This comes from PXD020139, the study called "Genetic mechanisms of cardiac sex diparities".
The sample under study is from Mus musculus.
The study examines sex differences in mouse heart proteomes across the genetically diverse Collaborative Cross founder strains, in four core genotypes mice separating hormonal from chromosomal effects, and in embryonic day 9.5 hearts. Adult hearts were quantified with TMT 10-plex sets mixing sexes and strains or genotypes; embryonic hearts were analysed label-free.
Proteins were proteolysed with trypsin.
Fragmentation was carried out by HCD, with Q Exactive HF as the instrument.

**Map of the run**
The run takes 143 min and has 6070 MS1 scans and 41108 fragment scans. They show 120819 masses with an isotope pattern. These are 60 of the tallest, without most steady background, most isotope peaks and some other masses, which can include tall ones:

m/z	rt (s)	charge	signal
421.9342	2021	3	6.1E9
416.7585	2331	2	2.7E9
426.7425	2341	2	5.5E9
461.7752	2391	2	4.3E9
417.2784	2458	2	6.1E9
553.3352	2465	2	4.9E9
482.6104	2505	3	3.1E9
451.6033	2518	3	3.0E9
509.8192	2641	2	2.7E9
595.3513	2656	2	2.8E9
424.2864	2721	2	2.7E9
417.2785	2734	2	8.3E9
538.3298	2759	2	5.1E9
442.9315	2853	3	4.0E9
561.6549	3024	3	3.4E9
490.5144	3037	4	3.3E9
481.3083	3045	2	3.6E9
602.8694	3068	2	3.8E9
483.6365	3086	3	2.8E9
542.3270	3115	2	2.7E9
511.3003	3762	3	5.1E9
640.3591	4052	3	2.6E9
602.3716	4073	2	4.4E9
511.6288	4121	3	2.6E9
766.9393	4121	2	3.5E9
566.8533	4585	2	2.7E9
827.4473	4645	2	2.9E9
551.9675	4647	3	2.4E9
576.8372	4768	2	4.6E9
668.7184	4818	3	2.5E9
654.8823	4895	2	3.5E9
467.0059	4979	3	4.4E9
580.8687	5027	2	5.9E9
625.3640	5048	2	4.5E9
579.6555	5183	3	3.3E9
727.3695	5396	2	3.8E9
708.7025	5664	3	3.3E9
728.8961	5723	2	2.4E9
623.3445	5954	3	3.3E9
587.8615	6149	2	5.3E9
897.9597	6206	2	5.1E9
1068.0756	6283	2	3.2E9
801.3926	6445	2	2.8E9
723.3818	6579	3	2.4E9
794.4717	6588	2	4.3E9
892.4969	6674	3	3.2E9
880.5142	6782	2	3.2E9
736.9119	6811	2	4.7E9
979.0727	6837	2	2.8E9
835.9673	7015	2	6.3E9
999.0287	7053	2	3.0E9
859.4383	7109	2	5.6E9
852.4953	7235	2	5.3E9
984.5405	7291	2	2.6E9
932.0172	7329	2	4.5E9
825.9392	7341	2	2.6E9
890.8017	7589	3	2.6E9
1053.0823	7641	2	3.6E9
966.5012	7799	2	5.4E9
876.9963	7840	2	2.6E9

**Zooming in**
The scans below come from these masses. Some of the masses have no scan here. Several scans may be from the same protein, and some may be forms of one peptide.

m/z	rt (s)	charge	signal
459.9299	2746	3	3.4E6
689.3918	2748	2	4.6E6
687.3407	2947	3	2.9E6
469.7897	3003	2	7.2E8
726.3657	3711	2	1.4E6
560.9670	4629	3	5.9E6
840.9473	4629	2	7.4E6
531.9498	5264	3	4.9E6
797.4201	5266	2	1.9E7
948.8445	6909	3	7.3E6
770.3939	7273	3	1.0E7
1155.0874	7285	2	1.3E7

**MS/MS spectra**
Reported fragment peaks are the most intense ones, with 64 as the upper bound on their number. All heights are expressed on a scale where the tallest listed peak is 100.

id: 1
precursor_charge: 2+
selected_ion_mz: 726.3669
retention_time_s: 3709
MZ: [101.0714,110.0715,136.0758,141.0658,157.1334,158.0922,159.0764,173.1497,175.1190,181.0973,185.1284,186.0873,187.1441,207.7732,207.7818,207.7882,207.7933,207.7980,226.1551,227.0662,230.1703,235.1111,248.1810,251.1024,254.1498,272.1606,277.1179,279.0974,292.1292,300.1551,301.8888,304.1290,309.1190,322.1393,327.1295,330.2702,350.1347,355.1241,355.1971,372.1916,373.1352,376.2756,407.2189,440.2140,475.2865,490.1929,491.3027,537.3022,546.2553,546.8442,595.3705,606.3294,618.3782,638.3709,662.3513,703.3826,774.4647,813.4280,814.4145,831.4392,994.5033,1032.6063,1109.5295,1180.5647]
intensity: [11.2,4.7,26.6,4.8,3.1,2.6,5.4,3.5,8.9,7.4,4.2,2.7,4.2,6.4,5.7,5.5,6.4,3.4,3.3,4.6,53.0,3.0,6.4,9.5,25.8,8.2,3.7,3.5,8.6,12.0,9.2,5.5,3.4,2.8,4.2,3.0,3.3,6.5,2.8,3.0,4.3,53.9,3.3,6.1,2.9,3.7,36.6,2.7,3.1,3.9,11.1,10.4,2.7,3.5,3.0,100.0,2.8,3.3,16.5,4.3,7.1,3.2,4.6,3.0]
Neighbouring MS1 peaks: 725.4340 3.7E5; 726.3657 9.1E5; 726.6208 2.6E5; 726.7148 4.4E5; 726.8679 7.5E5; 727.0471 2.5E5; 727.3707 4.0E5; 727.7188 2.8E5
Ions assigned: 376.2756: y1; 491.3027: y2; 606.3294: y3; 703.3826: y4; 831.4392: y5; 994.5033: y6; 1109.5295: y7; 1180.5647: y8; 159.0764: b2; 272.1606: b3; 813.4280: y5-H2O; 814.4145: y5-NH3; 407.2189: y5-H2O^2; 141.0658: b2-H2O; 254.1498: b3-H2O; 440.2140: b5-H2O; 157.1334: int. IA-CO; 185.1284: int. IA; 251.1024: int. DY-CO; 279.0974: int. DY; 292.1292: int. YQ; 300.1551: int. IAD; 350.1347: int. ADY; 101.0714: immonium Q; 136.0758: immonium Y; 230.1703: tag ion
Putative peptide: GTIADYQPDDK[TMT6plex]
Est. probability: 0.99

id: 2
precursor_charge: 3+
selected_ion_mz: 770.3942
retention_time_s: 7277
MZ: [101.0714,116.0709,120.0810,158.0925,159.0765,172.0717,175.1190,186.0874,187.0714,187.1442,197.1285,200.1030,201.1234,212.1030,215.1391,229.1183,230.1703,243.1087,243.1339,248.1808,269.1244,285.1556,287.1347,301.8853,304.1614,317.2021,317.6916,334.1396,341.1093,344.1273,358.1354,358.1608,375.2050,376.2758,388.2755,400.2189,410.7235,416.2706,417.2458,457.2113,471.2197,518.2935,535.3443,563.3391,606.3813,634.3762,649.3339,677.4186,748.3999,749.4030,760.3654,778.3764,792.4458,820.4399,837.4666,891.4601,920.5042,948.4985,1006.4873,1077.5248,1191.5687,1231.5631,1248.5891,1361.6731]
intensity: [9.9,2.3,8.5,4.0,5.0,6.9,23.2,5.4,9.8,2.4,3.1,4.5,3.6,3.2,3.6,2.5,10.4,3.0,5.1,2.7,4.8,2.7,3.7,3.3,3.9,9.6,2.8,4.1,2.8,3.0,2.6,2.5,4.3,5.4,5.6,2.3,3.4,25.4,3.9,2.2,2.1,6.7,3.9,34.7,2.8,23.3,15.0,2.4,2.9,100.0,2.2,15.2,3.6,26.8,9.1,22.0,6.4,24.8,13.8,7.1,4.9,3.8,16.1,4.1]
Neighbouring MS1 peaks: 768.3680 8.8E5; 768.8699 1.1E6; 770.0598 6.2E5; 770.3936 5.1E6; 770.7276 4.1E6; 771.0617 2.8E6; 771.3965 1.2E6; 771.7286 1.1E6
Ions assigned: 175.1190: y1; 304.1614: y2; 417.2458: y3; 518.2935: y4; 649.3339: y5; 778.3764: y6; 891.4601: y7; 1006.4873: y8; 1077.5248: y9; 1191.5687: y10; 1248.5891: y11; 1361.6731: y12; 317.2021: b1; 416.2706: b2; 563.3391: b3; 634.3762: b4; 749.4030: b5; 820.4399: b6; 948.4985: b7; 158.0925: y1-NH3; 287.1347: y2-NH3; 400.2189: y3-NH3; 760.3654: y6-H2O; 1231.5631: y11-NH3; 388.2755: a2; 535.3443: a3; 606.3813: a4; 792.4458: a6; 920.5042: a7; 159.0765: int. AD-CO; 172.0717: int. GN; 186.0874: int. NA; 187.0714: int. AD; 187.1442: int. TL-CO; 197.1285: int. TL-H2O; 200.1030: int. AQ; 201.1234: int. DI-CO; 215.1391: int. TL; 229.1183: int. DI; 243.1087: int. GNA; 243.1339: int. IE; 285.1556: int. LGN; 334.1396: int. FAD; 358.1354: int. GNAD; 358.1608: int. DIE; 101.0714: immonium Q; 120.0810: immonium F; 230.1703: tag ion
Putative peptide: [TMT6plex]-SVFADAQLGNADIEMTLER
Est. probability: 0.99

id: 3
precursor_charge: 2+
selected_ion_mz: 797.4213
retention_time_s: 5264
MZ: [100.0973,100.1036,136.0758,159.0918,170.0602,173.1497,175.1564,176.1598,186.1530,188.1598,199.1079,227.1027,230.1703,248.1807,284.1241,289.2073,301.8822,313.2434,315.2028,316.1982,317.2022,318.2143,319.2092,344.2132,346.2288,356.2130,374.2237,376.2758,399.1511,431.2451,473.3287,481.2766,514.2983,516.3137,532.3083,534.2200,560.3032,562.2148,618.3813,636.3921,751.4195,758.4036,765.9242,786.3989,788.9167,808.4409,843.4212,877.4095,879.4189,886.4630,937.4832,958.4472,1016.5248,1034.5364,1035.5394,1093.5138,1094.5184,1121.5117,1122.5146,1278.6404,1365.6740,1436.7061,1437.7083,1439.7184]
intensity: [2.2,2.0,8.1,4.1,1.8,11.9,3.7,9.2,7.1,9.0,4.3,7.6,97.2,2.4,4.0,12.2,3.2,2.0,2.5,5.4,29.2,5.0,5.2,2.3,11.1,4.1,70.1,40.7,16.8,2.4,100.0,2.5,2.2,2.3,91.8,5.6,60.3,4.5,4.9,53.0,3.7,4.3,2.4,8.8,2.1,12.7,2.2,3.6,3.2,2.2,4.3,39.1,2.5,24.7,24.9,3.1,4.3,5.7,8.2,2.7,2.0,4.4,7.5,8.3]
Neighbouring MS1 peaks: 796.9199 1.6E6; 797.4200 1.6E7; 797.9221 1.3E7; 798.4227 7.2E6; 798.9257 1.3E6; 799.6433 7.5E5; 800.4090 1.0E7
Ions assigned: 376.2758: y1; 473.3287: y2; 636.3921: y3; 751.4195: y4; 808.4409: y5; 937.4832: y6; 1034.5364: y7; 317.2022: b1; 374.2237: b2; 560.3032: b3; 786.3989: b5; 843.4212: b6; 958.4472: b7; 1121.5117: b8; 618.3813: y3-H2O; 1016.5248: y7-H2O; 356.2130: b2-H2O; 289.2073: a1; 346.2288: a2; 532.3083: a3; 758.4036: a5; 1093.5138: a8; 199.1079: int. PE-CO; 227.1027: int. PE; 284.1241: int. PEG; 399.1511: int. PEGD; 562.2148: int. PEGDY; 136.0758: immonium Y; 159.0918: immonium W; 230.1703: tag ion; 1035.5394: y7+i
Putative peptide: [TMT6plex]-SGWPEGDYPK[TMT6plex]
Est. probability: 0.99

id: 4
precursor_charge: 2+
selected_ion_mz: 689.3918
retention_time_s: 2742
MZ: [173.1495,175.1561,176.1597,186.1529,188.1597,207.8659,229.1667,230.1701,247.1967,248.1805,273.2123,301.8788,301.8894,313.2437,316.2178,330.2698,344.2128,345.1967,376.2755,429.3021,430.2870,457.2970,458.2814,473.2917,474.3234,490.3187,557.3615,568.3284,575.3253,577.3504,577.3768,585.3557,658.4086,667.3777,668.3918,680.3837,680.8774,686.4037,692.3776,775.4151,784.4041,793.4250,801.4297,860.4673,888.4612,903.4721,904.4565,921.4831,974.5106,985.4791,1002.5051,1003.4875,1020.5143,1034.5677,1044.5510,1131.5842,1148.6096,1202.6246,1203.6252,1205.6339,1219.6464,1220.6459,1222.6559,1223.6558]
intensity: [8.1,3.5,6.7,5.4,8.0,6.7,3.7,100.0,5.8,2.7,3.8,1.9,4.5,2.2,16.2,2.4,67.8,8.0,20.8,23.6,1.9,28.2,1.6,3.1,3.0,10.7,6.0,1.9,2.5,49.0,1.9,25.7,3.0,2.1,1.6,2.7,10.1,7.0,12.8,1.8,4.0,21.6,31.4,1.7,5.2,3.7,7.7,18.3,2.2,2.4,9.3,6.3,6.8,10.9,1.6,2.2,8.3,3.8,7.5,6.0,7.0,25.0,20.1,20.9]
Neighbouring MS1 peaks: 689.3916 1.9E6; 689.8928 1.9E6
Ions assigned: 376.2755: y1; 490.3187: y2; 577.3504: y3; 692.3776: y4; 793.4250: y5; 921.4831: y6; 1034.5677: y7; 344.2128: b1; 457.2970: b2; 585.3557: b3; 686.4037: b4; 801.4297: b5; 888.4612: b6; 1002.5051: b7; 473.2917: y2-NH3; 775.4151: y5-H2O; 903.4721: y6-H2O; 904.4565: y6-NH3; 568.3284: b3-NH3; 668.3918: b4-H2O; 784.4041: b5-NH3; 985.4791: b7-NH3; 316.2178: a1; 429.3021: a2; 557.3615: a3; 658.4086: a4; 860.4673: a6; 974.5106: a7; 680.3837: parent-H2O^2; 680.8774: parent-NH3^2; 230.1701: tag ion
Putative peptide: [TMT6plex]-NIQTN[Deamidated]SNK[TMT6plex]
Est. probability: 0.99

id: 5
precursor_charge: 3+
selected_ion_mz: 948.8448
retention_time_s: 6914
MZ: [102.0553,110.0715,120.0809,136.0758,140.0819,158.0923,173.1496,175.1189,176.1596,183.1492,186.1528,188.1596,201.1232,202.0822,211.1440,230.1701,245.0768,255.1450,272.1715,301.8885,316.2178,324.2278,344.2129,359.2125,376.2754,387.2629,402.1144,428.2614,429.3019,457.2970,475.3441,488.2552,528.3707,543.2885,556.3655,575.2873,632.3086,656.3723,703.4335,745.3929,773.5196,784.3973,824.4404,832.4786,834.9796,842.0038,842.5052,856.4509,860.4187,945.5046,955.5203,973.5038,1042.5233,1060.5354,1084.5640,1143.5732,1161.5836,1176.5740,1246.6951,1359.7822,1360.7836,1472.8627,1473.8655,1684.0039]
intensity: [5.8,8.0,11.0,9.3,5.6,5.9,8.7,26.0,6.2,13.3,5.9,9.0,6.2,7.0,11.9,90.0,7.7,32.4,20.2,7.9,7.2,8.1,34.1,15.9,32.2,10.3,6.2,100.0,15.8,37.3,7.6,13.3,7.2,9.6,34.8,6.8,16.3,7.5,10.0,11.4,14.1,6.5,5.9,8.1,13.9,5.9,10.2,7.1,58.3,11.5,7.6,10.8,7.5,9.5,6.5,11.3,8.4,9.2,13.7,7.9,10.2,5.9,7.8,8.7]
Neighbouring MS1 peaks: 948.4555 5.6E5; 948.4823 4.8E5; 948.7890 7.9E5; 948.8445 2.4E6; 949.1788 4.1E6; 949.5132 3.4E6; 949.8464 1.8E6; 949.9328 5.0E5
Ions assigned: 175.1189: y1; 272.1715: y2; 428.2614: y4; 543.2885: y5; 656.3723: y6; 856.4509: y8; 955.5203: y9; 1084.5640: y10; 834.9796: y13^2; 344.2129: b1; 457.2970: b2; 556.3655: b3; 703.4335: b4; 832.4786: b5; 1176.5740: b8; 824.4404: b10^2; 945.5046: b12^2; 158.0923: y1-NH3; 255.1450: y2-NH3; 316.2178: a1; 429.3019: a2; 528.3707: a3; 245.0768: int. ED; 102.0553: immonium E; 120.0809: immonium F; 230.1701: tag ion
Putative peptide: [TMT6plex]-NLVFEDNDNK[TMT6plex]LEVAELN[Deamidated]GVPR
Est. probability: 0.99

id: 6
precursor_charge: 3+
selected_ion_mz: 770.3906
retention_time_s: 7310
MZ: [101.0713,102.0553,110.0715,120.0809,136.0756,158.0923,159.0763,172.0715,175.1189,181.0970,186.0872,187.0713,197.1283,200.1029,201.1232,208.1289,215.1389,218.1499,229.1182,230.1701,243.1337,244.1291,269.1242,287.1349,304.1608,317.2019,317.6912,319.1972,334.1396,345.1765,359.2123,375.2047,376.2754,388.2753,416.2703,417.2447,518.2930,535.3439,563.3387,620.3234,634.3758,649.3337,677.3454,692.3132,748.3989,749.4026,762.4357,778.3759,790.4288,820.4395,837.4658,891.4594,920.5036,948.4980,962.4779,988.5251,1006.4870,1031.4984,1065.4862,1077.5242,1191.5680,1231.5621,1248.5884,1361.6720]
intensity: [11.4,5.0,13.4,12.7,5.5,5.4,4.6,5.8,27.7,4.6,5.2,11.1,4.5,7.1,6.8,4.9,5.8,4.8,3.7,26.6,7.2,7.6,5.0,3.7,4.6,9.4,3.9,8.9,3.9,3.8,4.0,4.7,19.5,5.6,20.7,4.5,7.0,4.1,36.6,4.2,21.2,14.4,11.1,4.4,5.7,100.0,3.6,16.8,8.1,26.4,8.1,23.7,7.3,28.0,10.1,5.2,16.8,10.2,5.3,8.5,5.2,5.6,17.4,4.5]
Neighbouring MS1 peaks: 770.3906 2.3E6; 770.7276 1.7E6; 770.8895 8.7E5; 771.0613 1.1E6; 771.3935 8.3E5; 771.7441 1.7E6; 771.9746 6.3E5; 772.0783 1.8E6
Same precursor as scan 2. Shared peaks include scan 2's y5, y6, y7, y8, y9, y10, y11 and y12.
Ions assigned: 175.1189: y1; 304.1608: y2; 417.2447: y3; 518.2930: y4; 649.3337: y5; 778.3759: y6; 891.4594: y7; 1006.4870: y8; 1077.5242: y9; 1191.5680: y10; 1248.5884: y11; 1361.6720: y12; 317.2019: b1; 416.2703: b2; 563.3387: b3; 634.3758: b4; 749.4026: b5; 820.4395: b6; 948.4980: b7; 158.0923: y1-NH3; 287.1349: y2-NH3; 1231.5621: y11-NH3; 388.2753: a2; 535.3439: a3; 920.5036: a7; 159.0763: int. AD-CO; 172.0715: int. GN; 186.0872: int. NA; 187.0713: int. AD; 197.1283: int. TL-H2O; 200.1029: int. AQ; 201.1232: int. DI-CO; 215.1389: int. TL; 229.1182: int. DI; 243.1337: int. IE; 334.1396: int. FAD; 101.0713: immonium Q; 102.0553: immonium E; 120.0809: immonium F; 230.1701: tag ion
Putative peptide: [TMT6plex]-SVFADAQLGNADIEMTLER
Est. probability: 0.99

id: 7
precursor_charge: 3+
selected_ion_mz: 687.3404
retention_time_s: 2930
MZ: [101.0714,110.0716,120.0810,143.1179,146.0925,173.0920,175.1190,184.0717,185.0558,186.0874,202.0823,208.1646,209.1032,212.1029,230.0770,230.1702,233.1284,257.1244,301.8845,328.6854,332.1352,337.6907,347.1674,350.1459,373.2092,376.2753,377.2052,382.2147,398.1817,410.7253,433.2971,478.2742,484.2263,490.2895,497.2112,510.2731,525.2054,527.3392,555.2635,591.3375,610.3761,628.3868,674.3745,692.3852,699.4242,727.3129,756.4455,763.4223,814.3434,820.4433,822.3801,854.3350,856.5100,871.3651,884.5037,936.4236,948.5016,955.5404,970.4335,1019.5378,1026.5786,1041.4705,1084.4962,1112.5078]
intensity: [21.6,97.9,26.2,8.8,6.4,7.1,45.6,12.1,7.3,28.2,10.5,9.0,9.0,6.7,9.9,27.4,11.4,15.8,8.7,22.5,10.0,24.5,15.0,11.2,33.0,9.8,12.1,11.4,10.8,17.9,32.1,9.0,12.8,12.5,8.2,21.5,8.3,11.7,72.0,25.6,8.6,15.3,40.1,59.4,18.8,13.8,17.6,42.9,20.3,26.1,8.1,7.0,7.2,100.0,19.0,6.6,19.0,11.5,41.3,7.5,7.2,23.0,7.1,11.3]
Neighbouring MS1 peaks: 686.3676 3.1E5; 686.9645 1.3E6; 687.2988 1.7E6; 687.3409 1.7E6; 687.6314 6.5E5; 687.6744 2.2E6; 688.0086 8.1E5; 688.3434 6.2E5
Ions assigned: 175.1190: y1; 347.1674: y3; 484.2263: y4; 555.2635: y5; 727.3129: y7; 814.3434: y8; 871.3651: y9; 970.4335: y10; 1041.4705: y11; 1112.5078: y12; 377.2052: b1; 490.2895: b2; 591.3375: b3; 692.3852: b4; 763.4223: b5; 820.4433: b6; 948.5016: b7; 1019.5378: b8; 854.3350: y9-NH3; 527.3392: b3-CH4SO; 628.3868: b4-CH4SO; 674.3745: b4-H2O; 699.4242: b5-CH4SO; 756.4455: b6-CH4SO; 884.5037: b7-CH4SO; 955.5404: b8-CH4SO; 1026.5786: b9-CH4SO; 173.0920: int. TA; 184.0717: int. GSG-H2O; 186.0874: int. GQ; 202.0823: int. GSG; 209.1032: int. AH; 257.1244: int. AGQ; 101.0714: immonium Q; 110.0716: immonium H; 230.1702: tag ion
Putative peptide: [TMT6plex]-M[Oxidation]LTTAGQAAVGSGDAHGDR
Est. probability: 0.99

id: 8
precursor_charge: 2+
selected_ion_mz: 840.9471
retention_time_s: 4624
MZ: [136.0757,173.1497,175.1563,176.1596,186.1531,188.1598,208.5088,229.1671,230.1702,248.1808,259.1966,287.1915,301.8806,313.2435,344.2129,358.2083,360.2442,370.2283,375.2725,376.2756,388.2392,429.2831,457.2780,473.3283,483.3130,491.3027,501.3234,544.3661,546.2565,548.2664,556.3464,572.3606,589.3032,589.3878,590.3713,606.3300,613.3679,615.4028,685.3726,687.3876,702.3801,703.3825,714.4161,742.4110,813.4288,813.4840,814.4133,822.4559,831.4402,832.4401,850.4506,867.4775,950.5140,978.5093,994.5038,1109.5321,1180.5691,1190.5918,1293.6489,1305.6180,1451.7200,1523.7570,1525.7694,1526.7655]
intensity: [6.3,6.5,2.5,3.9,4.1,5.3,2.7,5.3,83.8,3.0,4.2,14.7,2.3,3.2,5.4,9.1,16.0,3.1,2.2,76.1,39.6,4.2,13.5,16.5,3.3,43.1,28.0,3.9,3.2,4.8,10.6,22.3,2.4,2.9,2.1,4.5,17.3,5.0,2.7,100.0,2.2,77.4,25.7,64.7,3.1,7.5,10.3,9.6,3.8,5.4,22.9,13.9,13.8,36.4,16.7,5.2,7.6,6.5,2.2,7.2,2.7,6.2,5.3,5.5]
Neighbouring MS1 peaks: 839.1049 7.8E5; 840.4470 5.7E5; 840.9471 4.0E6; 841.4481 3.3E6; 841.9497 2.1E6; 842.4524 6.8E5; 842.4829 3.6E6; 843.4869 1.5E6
Relative to scan 1, the neutral mass is about 229.16 Da heavier. Recurring here: scan 1's y1, y2, y3, y4, y5, y6, y7 and y8. Moved by the same mass: that scan's b2 to 388.2392, b3 to 501.3234.
Ions assigned: 376.2756: y1; 491.3027: y2; 606.3300: y3; 703.3825: y4; 831.4402: y5; 994.5038: y6; 1109.5321: y7; 1180.5691: y8; 1293.6489: y9; 287.1915: b1; 388.2392: b2; 501.3234: b3; 572.3606: b4; 687.3876: b5; 850.4506: b6; 978.5093: b7; 1190.5918: b9; 1305.6180: b10; 589.3032: y3-NH3; 685.3726: y4-H2O; 813.4288: y5-H2O; 814.4133: y5-NH3; 370.2283: b2-H2O; 483.3130: b3-H2O; 259.1966: a1; 360.2442: a2; 473.3283: a3; 544.3661: a4; 822.4559: a6; 950.5140: a7; 832.4401: parent-NH3^2; 136.0757: immonium Y; 230.1702: tag ion
Putative peptide: [TMT6plex]-GTIADYQPDDK[TMT6plex]
Est. probability: 0.99

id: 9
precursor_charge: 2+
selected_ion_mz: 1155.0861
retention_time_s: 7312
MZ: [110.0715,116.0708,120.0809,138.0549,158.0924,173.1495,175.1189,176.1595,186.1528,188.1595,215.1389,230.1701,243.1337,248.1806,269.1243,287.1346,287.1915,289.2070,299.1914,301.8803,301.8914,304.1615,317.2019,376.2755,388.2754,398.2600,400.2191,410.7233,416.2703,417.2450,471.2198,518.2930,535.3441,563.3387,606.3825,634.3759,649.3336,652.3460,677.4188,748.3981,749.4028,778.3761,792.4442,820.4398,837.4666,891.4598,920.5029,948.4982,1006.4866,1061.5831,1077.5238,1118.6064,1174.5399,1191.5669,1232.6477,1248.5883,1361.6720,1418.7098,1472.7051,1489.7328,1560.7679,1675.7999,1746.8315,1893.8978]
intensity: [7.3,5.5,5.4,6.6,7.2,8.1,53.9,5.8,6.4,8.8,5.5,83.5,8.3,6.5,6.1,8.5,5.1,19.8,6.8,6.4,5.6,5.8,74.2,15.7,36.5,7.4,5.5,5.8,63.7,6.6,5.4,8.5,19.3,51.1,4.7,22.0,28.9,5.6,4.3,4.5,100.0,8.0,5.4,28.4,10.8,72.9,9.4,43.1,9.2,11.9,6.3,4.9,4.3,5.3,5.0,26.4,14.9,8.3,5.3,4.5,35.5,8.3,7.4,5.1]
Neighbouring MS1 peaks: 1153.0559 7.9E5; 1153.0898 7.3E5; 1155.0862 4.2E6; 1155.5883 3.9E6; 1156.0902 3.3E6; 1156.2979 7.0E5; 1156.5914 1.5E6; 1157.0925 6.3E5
The same neutral mass as scan 2, in a different charge state. Shared peaks include scan 2's y5, y6, y7, y8, y9, y10, y11 and y12.
Ions assigned: 175.1189: y1; 304.1615: y2; 417.2450: y3; 518.2930: y4; 649.3336: y5; 778.3761: y6; 891.4598: y7; 1006.4866: y8; 1077.5238: y9; 1191.5669: y10; 1248.5883: y11; 1361.6720: y12; 1489.7328: y13; 1560.7679: y14; 1675.7999: y15; 1746.8315: y16; 1893.8978: y17; 317.2019: b1; 416.2703: b2; 563.3387: b3; 634.3759: b4; 749.4028: b5; 820.4398: b6; 948.4982: b7; 1061.5831: b8; 1118.6064: b9; 1232.6477: b10; 1418.7098: b12; 158.0924: y1-NH3; 287.1346: y2-NH3; 400.2191: y3-NH3; 1174.5399: y10-NH3; 1472.7051: y13-NH3; 398.2600: b2-H2O; 289.2070: a1; 388.2754: a2; 535.3441: a3; 606.3825: a4; 792.4442: a6; 920.5029: a7; 215.1389: int. TL; 243.1337: int. IE; 120.0809: immonium F; 230.1701: tag ion
Putative peptide: [TMT6plex]-SVFADAQLGNADIEMTLER
Est. probability: 0.99

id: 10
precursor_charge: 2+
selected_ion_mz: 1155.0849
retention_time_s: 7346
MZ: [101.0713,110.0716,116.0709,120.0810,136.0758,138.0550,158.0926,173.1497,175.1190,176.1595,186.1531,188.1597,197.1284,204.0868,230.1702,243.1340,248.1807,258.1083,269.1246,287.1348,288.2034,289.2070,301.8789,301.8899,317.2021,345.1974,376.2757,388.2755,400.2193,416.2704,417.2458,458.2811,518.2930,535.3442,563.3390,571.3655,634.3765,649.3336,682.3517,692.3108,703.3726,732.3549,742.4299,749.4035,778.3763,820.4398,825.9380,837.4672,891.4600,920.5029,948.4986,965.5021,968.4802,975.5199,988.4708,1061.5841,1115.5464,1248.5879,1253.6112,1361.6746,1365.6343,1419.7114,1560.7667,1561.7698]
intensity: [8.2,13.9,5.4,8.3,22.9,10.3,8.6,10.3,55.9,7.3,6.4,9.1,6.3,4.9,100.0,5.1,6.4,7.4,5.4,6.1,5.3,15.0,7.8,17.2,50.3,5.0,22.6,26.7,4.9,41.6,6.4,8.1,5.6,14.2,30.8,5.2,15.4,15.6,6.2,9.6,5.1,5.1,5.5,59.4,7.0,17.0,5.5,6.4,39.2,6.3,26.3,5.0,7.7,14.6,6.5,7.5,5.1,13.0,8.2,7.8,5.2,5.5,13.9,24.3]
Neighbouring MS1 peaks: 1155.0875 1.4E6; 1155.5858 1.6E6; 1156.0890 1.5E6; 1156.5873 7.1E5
The same precursor as scan 9. Recurring here: scan 9's y3, y4, y5, y6, y7, y11, y12 and y14.
Ions assigned: 175.1190: y1; 417.2458: y3; 518.2930: y4; 649.3336: y5; 778.3763: y6; 891.4600: y7; 1248.5879: y11; 1361.6746: y12; 1560.7667: y14; 317.2021: b1; 416.2704: b2; 563.3390: b3; 634.3765: b4; 749.4035: b5; 820.4398: b6; 948.4986: b7; 1061.5841: b8; 158.0926: y1-NH3; 287.1348: y2-NH3; 400.2193: y3-NH3; 988.4708: y8-H2O; 289.2070: a1; 388.2755: a2; 535.3442: a3; 920.5029: a7; 243.1340: int. IE; 258.1083: int. ADA; 101.0713: immonium Q; 120.0810: immonium F; 230.1702: tag ion; 1561.7698: y14+i
Putative peptide: [TMT6plex]-SVFADAQLGNADIEMTLER
Est. probability: 0.99

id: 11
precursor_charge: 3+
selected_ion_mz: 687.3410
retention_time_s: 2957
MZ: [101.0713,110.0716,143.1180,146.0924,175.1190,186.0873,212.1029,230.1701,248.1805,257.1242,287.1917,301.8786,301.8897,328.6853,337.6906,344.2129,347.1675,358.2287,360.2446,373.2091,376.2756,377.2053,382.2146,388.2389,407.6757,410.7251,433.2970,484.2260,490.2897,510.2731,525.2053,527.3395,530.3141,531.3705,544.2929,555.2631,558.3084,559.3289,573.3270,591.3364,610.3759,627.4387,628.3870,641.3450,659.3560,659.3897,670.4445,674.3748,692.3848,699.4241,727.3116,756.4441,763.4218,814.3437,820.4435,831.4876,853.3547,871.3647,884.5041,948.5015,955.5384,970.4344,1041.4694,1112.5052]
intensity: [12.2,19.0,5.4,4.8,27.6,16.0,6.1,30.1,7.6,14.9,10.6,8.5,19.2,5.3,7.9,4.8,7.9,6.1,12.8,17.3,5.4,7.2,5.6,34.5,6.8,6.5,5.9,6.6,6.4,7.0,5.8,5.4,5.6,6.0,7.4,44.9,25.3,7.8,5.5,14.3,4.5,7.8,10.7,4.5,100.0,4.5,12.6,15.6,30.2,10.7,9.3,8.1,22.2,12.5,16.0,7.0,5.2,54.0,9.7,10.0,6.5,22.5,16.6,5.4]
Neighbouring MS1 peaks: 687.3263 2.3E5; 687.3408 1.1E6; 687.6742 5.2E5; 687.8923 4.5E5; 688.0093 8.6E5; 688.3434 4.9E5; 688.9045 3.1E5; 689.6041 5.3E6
The same precursor as scan 7 and at about the same time. Shared peaks include scan 7's y4, y5, y7, y8, y9, y10, y11 and y12.
Ions assigned: 175.1190: y1; 347.1675: y3; 484.2260: y4; 555.2631: y5; 727.3116: y7; 814.3437: y8; 407.6757: y8^2; 871.3647: y9; 970.4344: y10; 1041.4694: y11; 1112.5052: y12; 377.2053: b1; 490.2897: b2; 591.3364: b3; 692.3848: b4; 763.4218: b5; 820.4435: b6; 948.5015: b7; 853.3547: y9-H2O; 527.3395: b3-CH4SO; 573.3270: b3-H2O; 628.3870: b4-CH4SO; 674.3748: b4-H2O; 699.4241: b5-CH4SO; 756.4441: b6-CH4SO; 884.5041: b7-CH4SO; 955.5384: b8-CH4SO; 186.0873: int. GQ; 257.1242: int. AGQ; 101.0713: immonium Q; 110.0716: immonium H; 230.1701: tag ion
Putative peptide: [TMT6plex]-M[Oxidation]LTTAGQAAVGSGDAHGDR
Est. probability: 0.99

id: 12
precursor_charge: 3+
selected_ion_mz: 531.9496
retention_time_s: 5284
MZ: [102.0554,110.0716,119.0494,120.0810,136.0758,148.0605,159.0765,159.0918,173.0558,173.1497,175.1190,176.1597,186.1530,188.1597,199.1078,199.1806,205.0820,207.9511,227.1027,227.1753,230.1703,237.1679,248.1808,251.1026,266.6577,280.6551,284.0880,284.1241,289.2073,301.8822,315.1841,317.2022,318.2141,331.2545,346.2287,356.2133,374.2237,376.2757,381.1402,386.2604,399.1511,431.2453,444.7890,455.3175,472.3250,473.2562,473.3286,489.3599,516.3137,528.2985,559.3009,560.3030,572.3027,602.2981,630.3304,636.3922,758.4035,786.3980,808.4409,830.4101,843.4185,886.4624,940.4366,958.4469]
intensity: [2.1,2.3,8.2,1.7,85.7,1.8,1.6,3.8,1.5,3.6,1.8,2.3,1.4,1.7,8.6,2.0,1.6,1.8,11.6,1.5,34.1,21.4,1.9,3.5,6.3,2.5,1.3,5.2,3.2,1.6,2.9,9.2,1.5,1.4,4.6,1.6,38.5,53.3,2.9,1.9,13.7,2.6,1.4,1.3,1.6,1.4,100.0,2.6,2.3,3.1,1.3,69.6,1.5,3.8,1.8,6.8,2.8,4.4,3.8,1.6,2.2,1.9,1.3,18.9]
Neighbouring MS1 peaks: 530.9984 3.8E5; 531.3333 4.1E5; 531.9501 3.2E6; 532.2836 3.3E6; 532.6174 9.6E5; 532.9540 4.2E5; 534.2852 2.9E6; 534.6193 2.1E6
Same neutral mass as scan 3, in a different charge state and at about the same time. Recurring here: that scan's b3, b5, b6, b7, y1, y2, y3 and y5.
Ions assigned: 376.2757: y1; 473.3286: y2; 237.1679: y2^2; 636.3922: y3; 808.4409: y5; 317.2022: b1; 374.2237: b2; 560.3030: b3; 786.3980: b5; 843.4185: b6; 958.4469: b7; 455.3175: y2-H2O; 602.2981: y8-NH3^2; 356.2133: b2-H2O; 940.4366: b7-H2O; 289.2073: a1; 346.2287: a2; 758.4035: a5; 173.0558: int. GD; 199.1078: int. PE-CO; 227.1027: int. PE; 284.1241: int. PEG; 399.1511: int. PEGD; 102.0554: immonium E; 136.0758: immonium Y; 159.0918: immonium W; 230.1703: tag ion
Putative peptide: [TMT6plex]-SGWPEGDYPK[TMT6plex]
Est. probability: 0.99

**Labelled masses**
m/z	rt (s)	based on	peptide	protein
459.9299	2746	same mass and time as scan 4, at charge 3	[TMT6plex]-NIQTN[Deamidated]SNK[TMT6plex]	Pkp2
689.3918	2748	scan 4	[TMT6plex]-NIQTN[Deamidated]SNK[TMT6plex]	Pkp2
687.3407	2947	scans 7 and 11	[TMT6plex]-M[Oxidation]LTTAGQAAVGSGDAHGDR	Pkp2
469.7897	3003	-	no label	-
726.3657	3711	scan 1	GTIADYQPDDK[TMT6plex]	Pkp2
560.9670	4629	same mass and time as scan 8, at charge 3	[TMT6plex]-GTIADYQPDDK[TMT6plex]	Pkp2
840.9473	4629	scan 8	[TMT6plex]-GTIADYQPDDK[TMT6plex]	Pkp2
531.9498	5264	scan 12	[TMT6plex]-SGWPEGDYPK[TMT6plex]	Pkp2
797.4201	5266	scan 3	[TMT6plex]-SGWPEGDYPK[TMT6plex]	Pkp2
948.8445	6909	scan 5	[TMT6plex]-NLVFEDNDNK[TMT6plex]LEVAELN[Deamidated]GVPR	Pkp2
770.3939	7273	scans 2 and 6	[TMT6plex]-SVFADAQLGNADIEMTLER	Pkp2
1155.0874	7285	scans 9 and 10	[TMT6plex]-SVFADAQLGNADIEMTLER	Pkp2

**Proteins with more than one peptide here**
- Scans 1, 2, 3, 4, 5, 6, 7, 8, 9, 10, 11 and 12: 6 peptides of Plakophilin-2 (Pkp2, Q9CQ73). These scans cover residues 276-313, 379-399, 450-459, 506-516 and 550-557 of its 795 residues.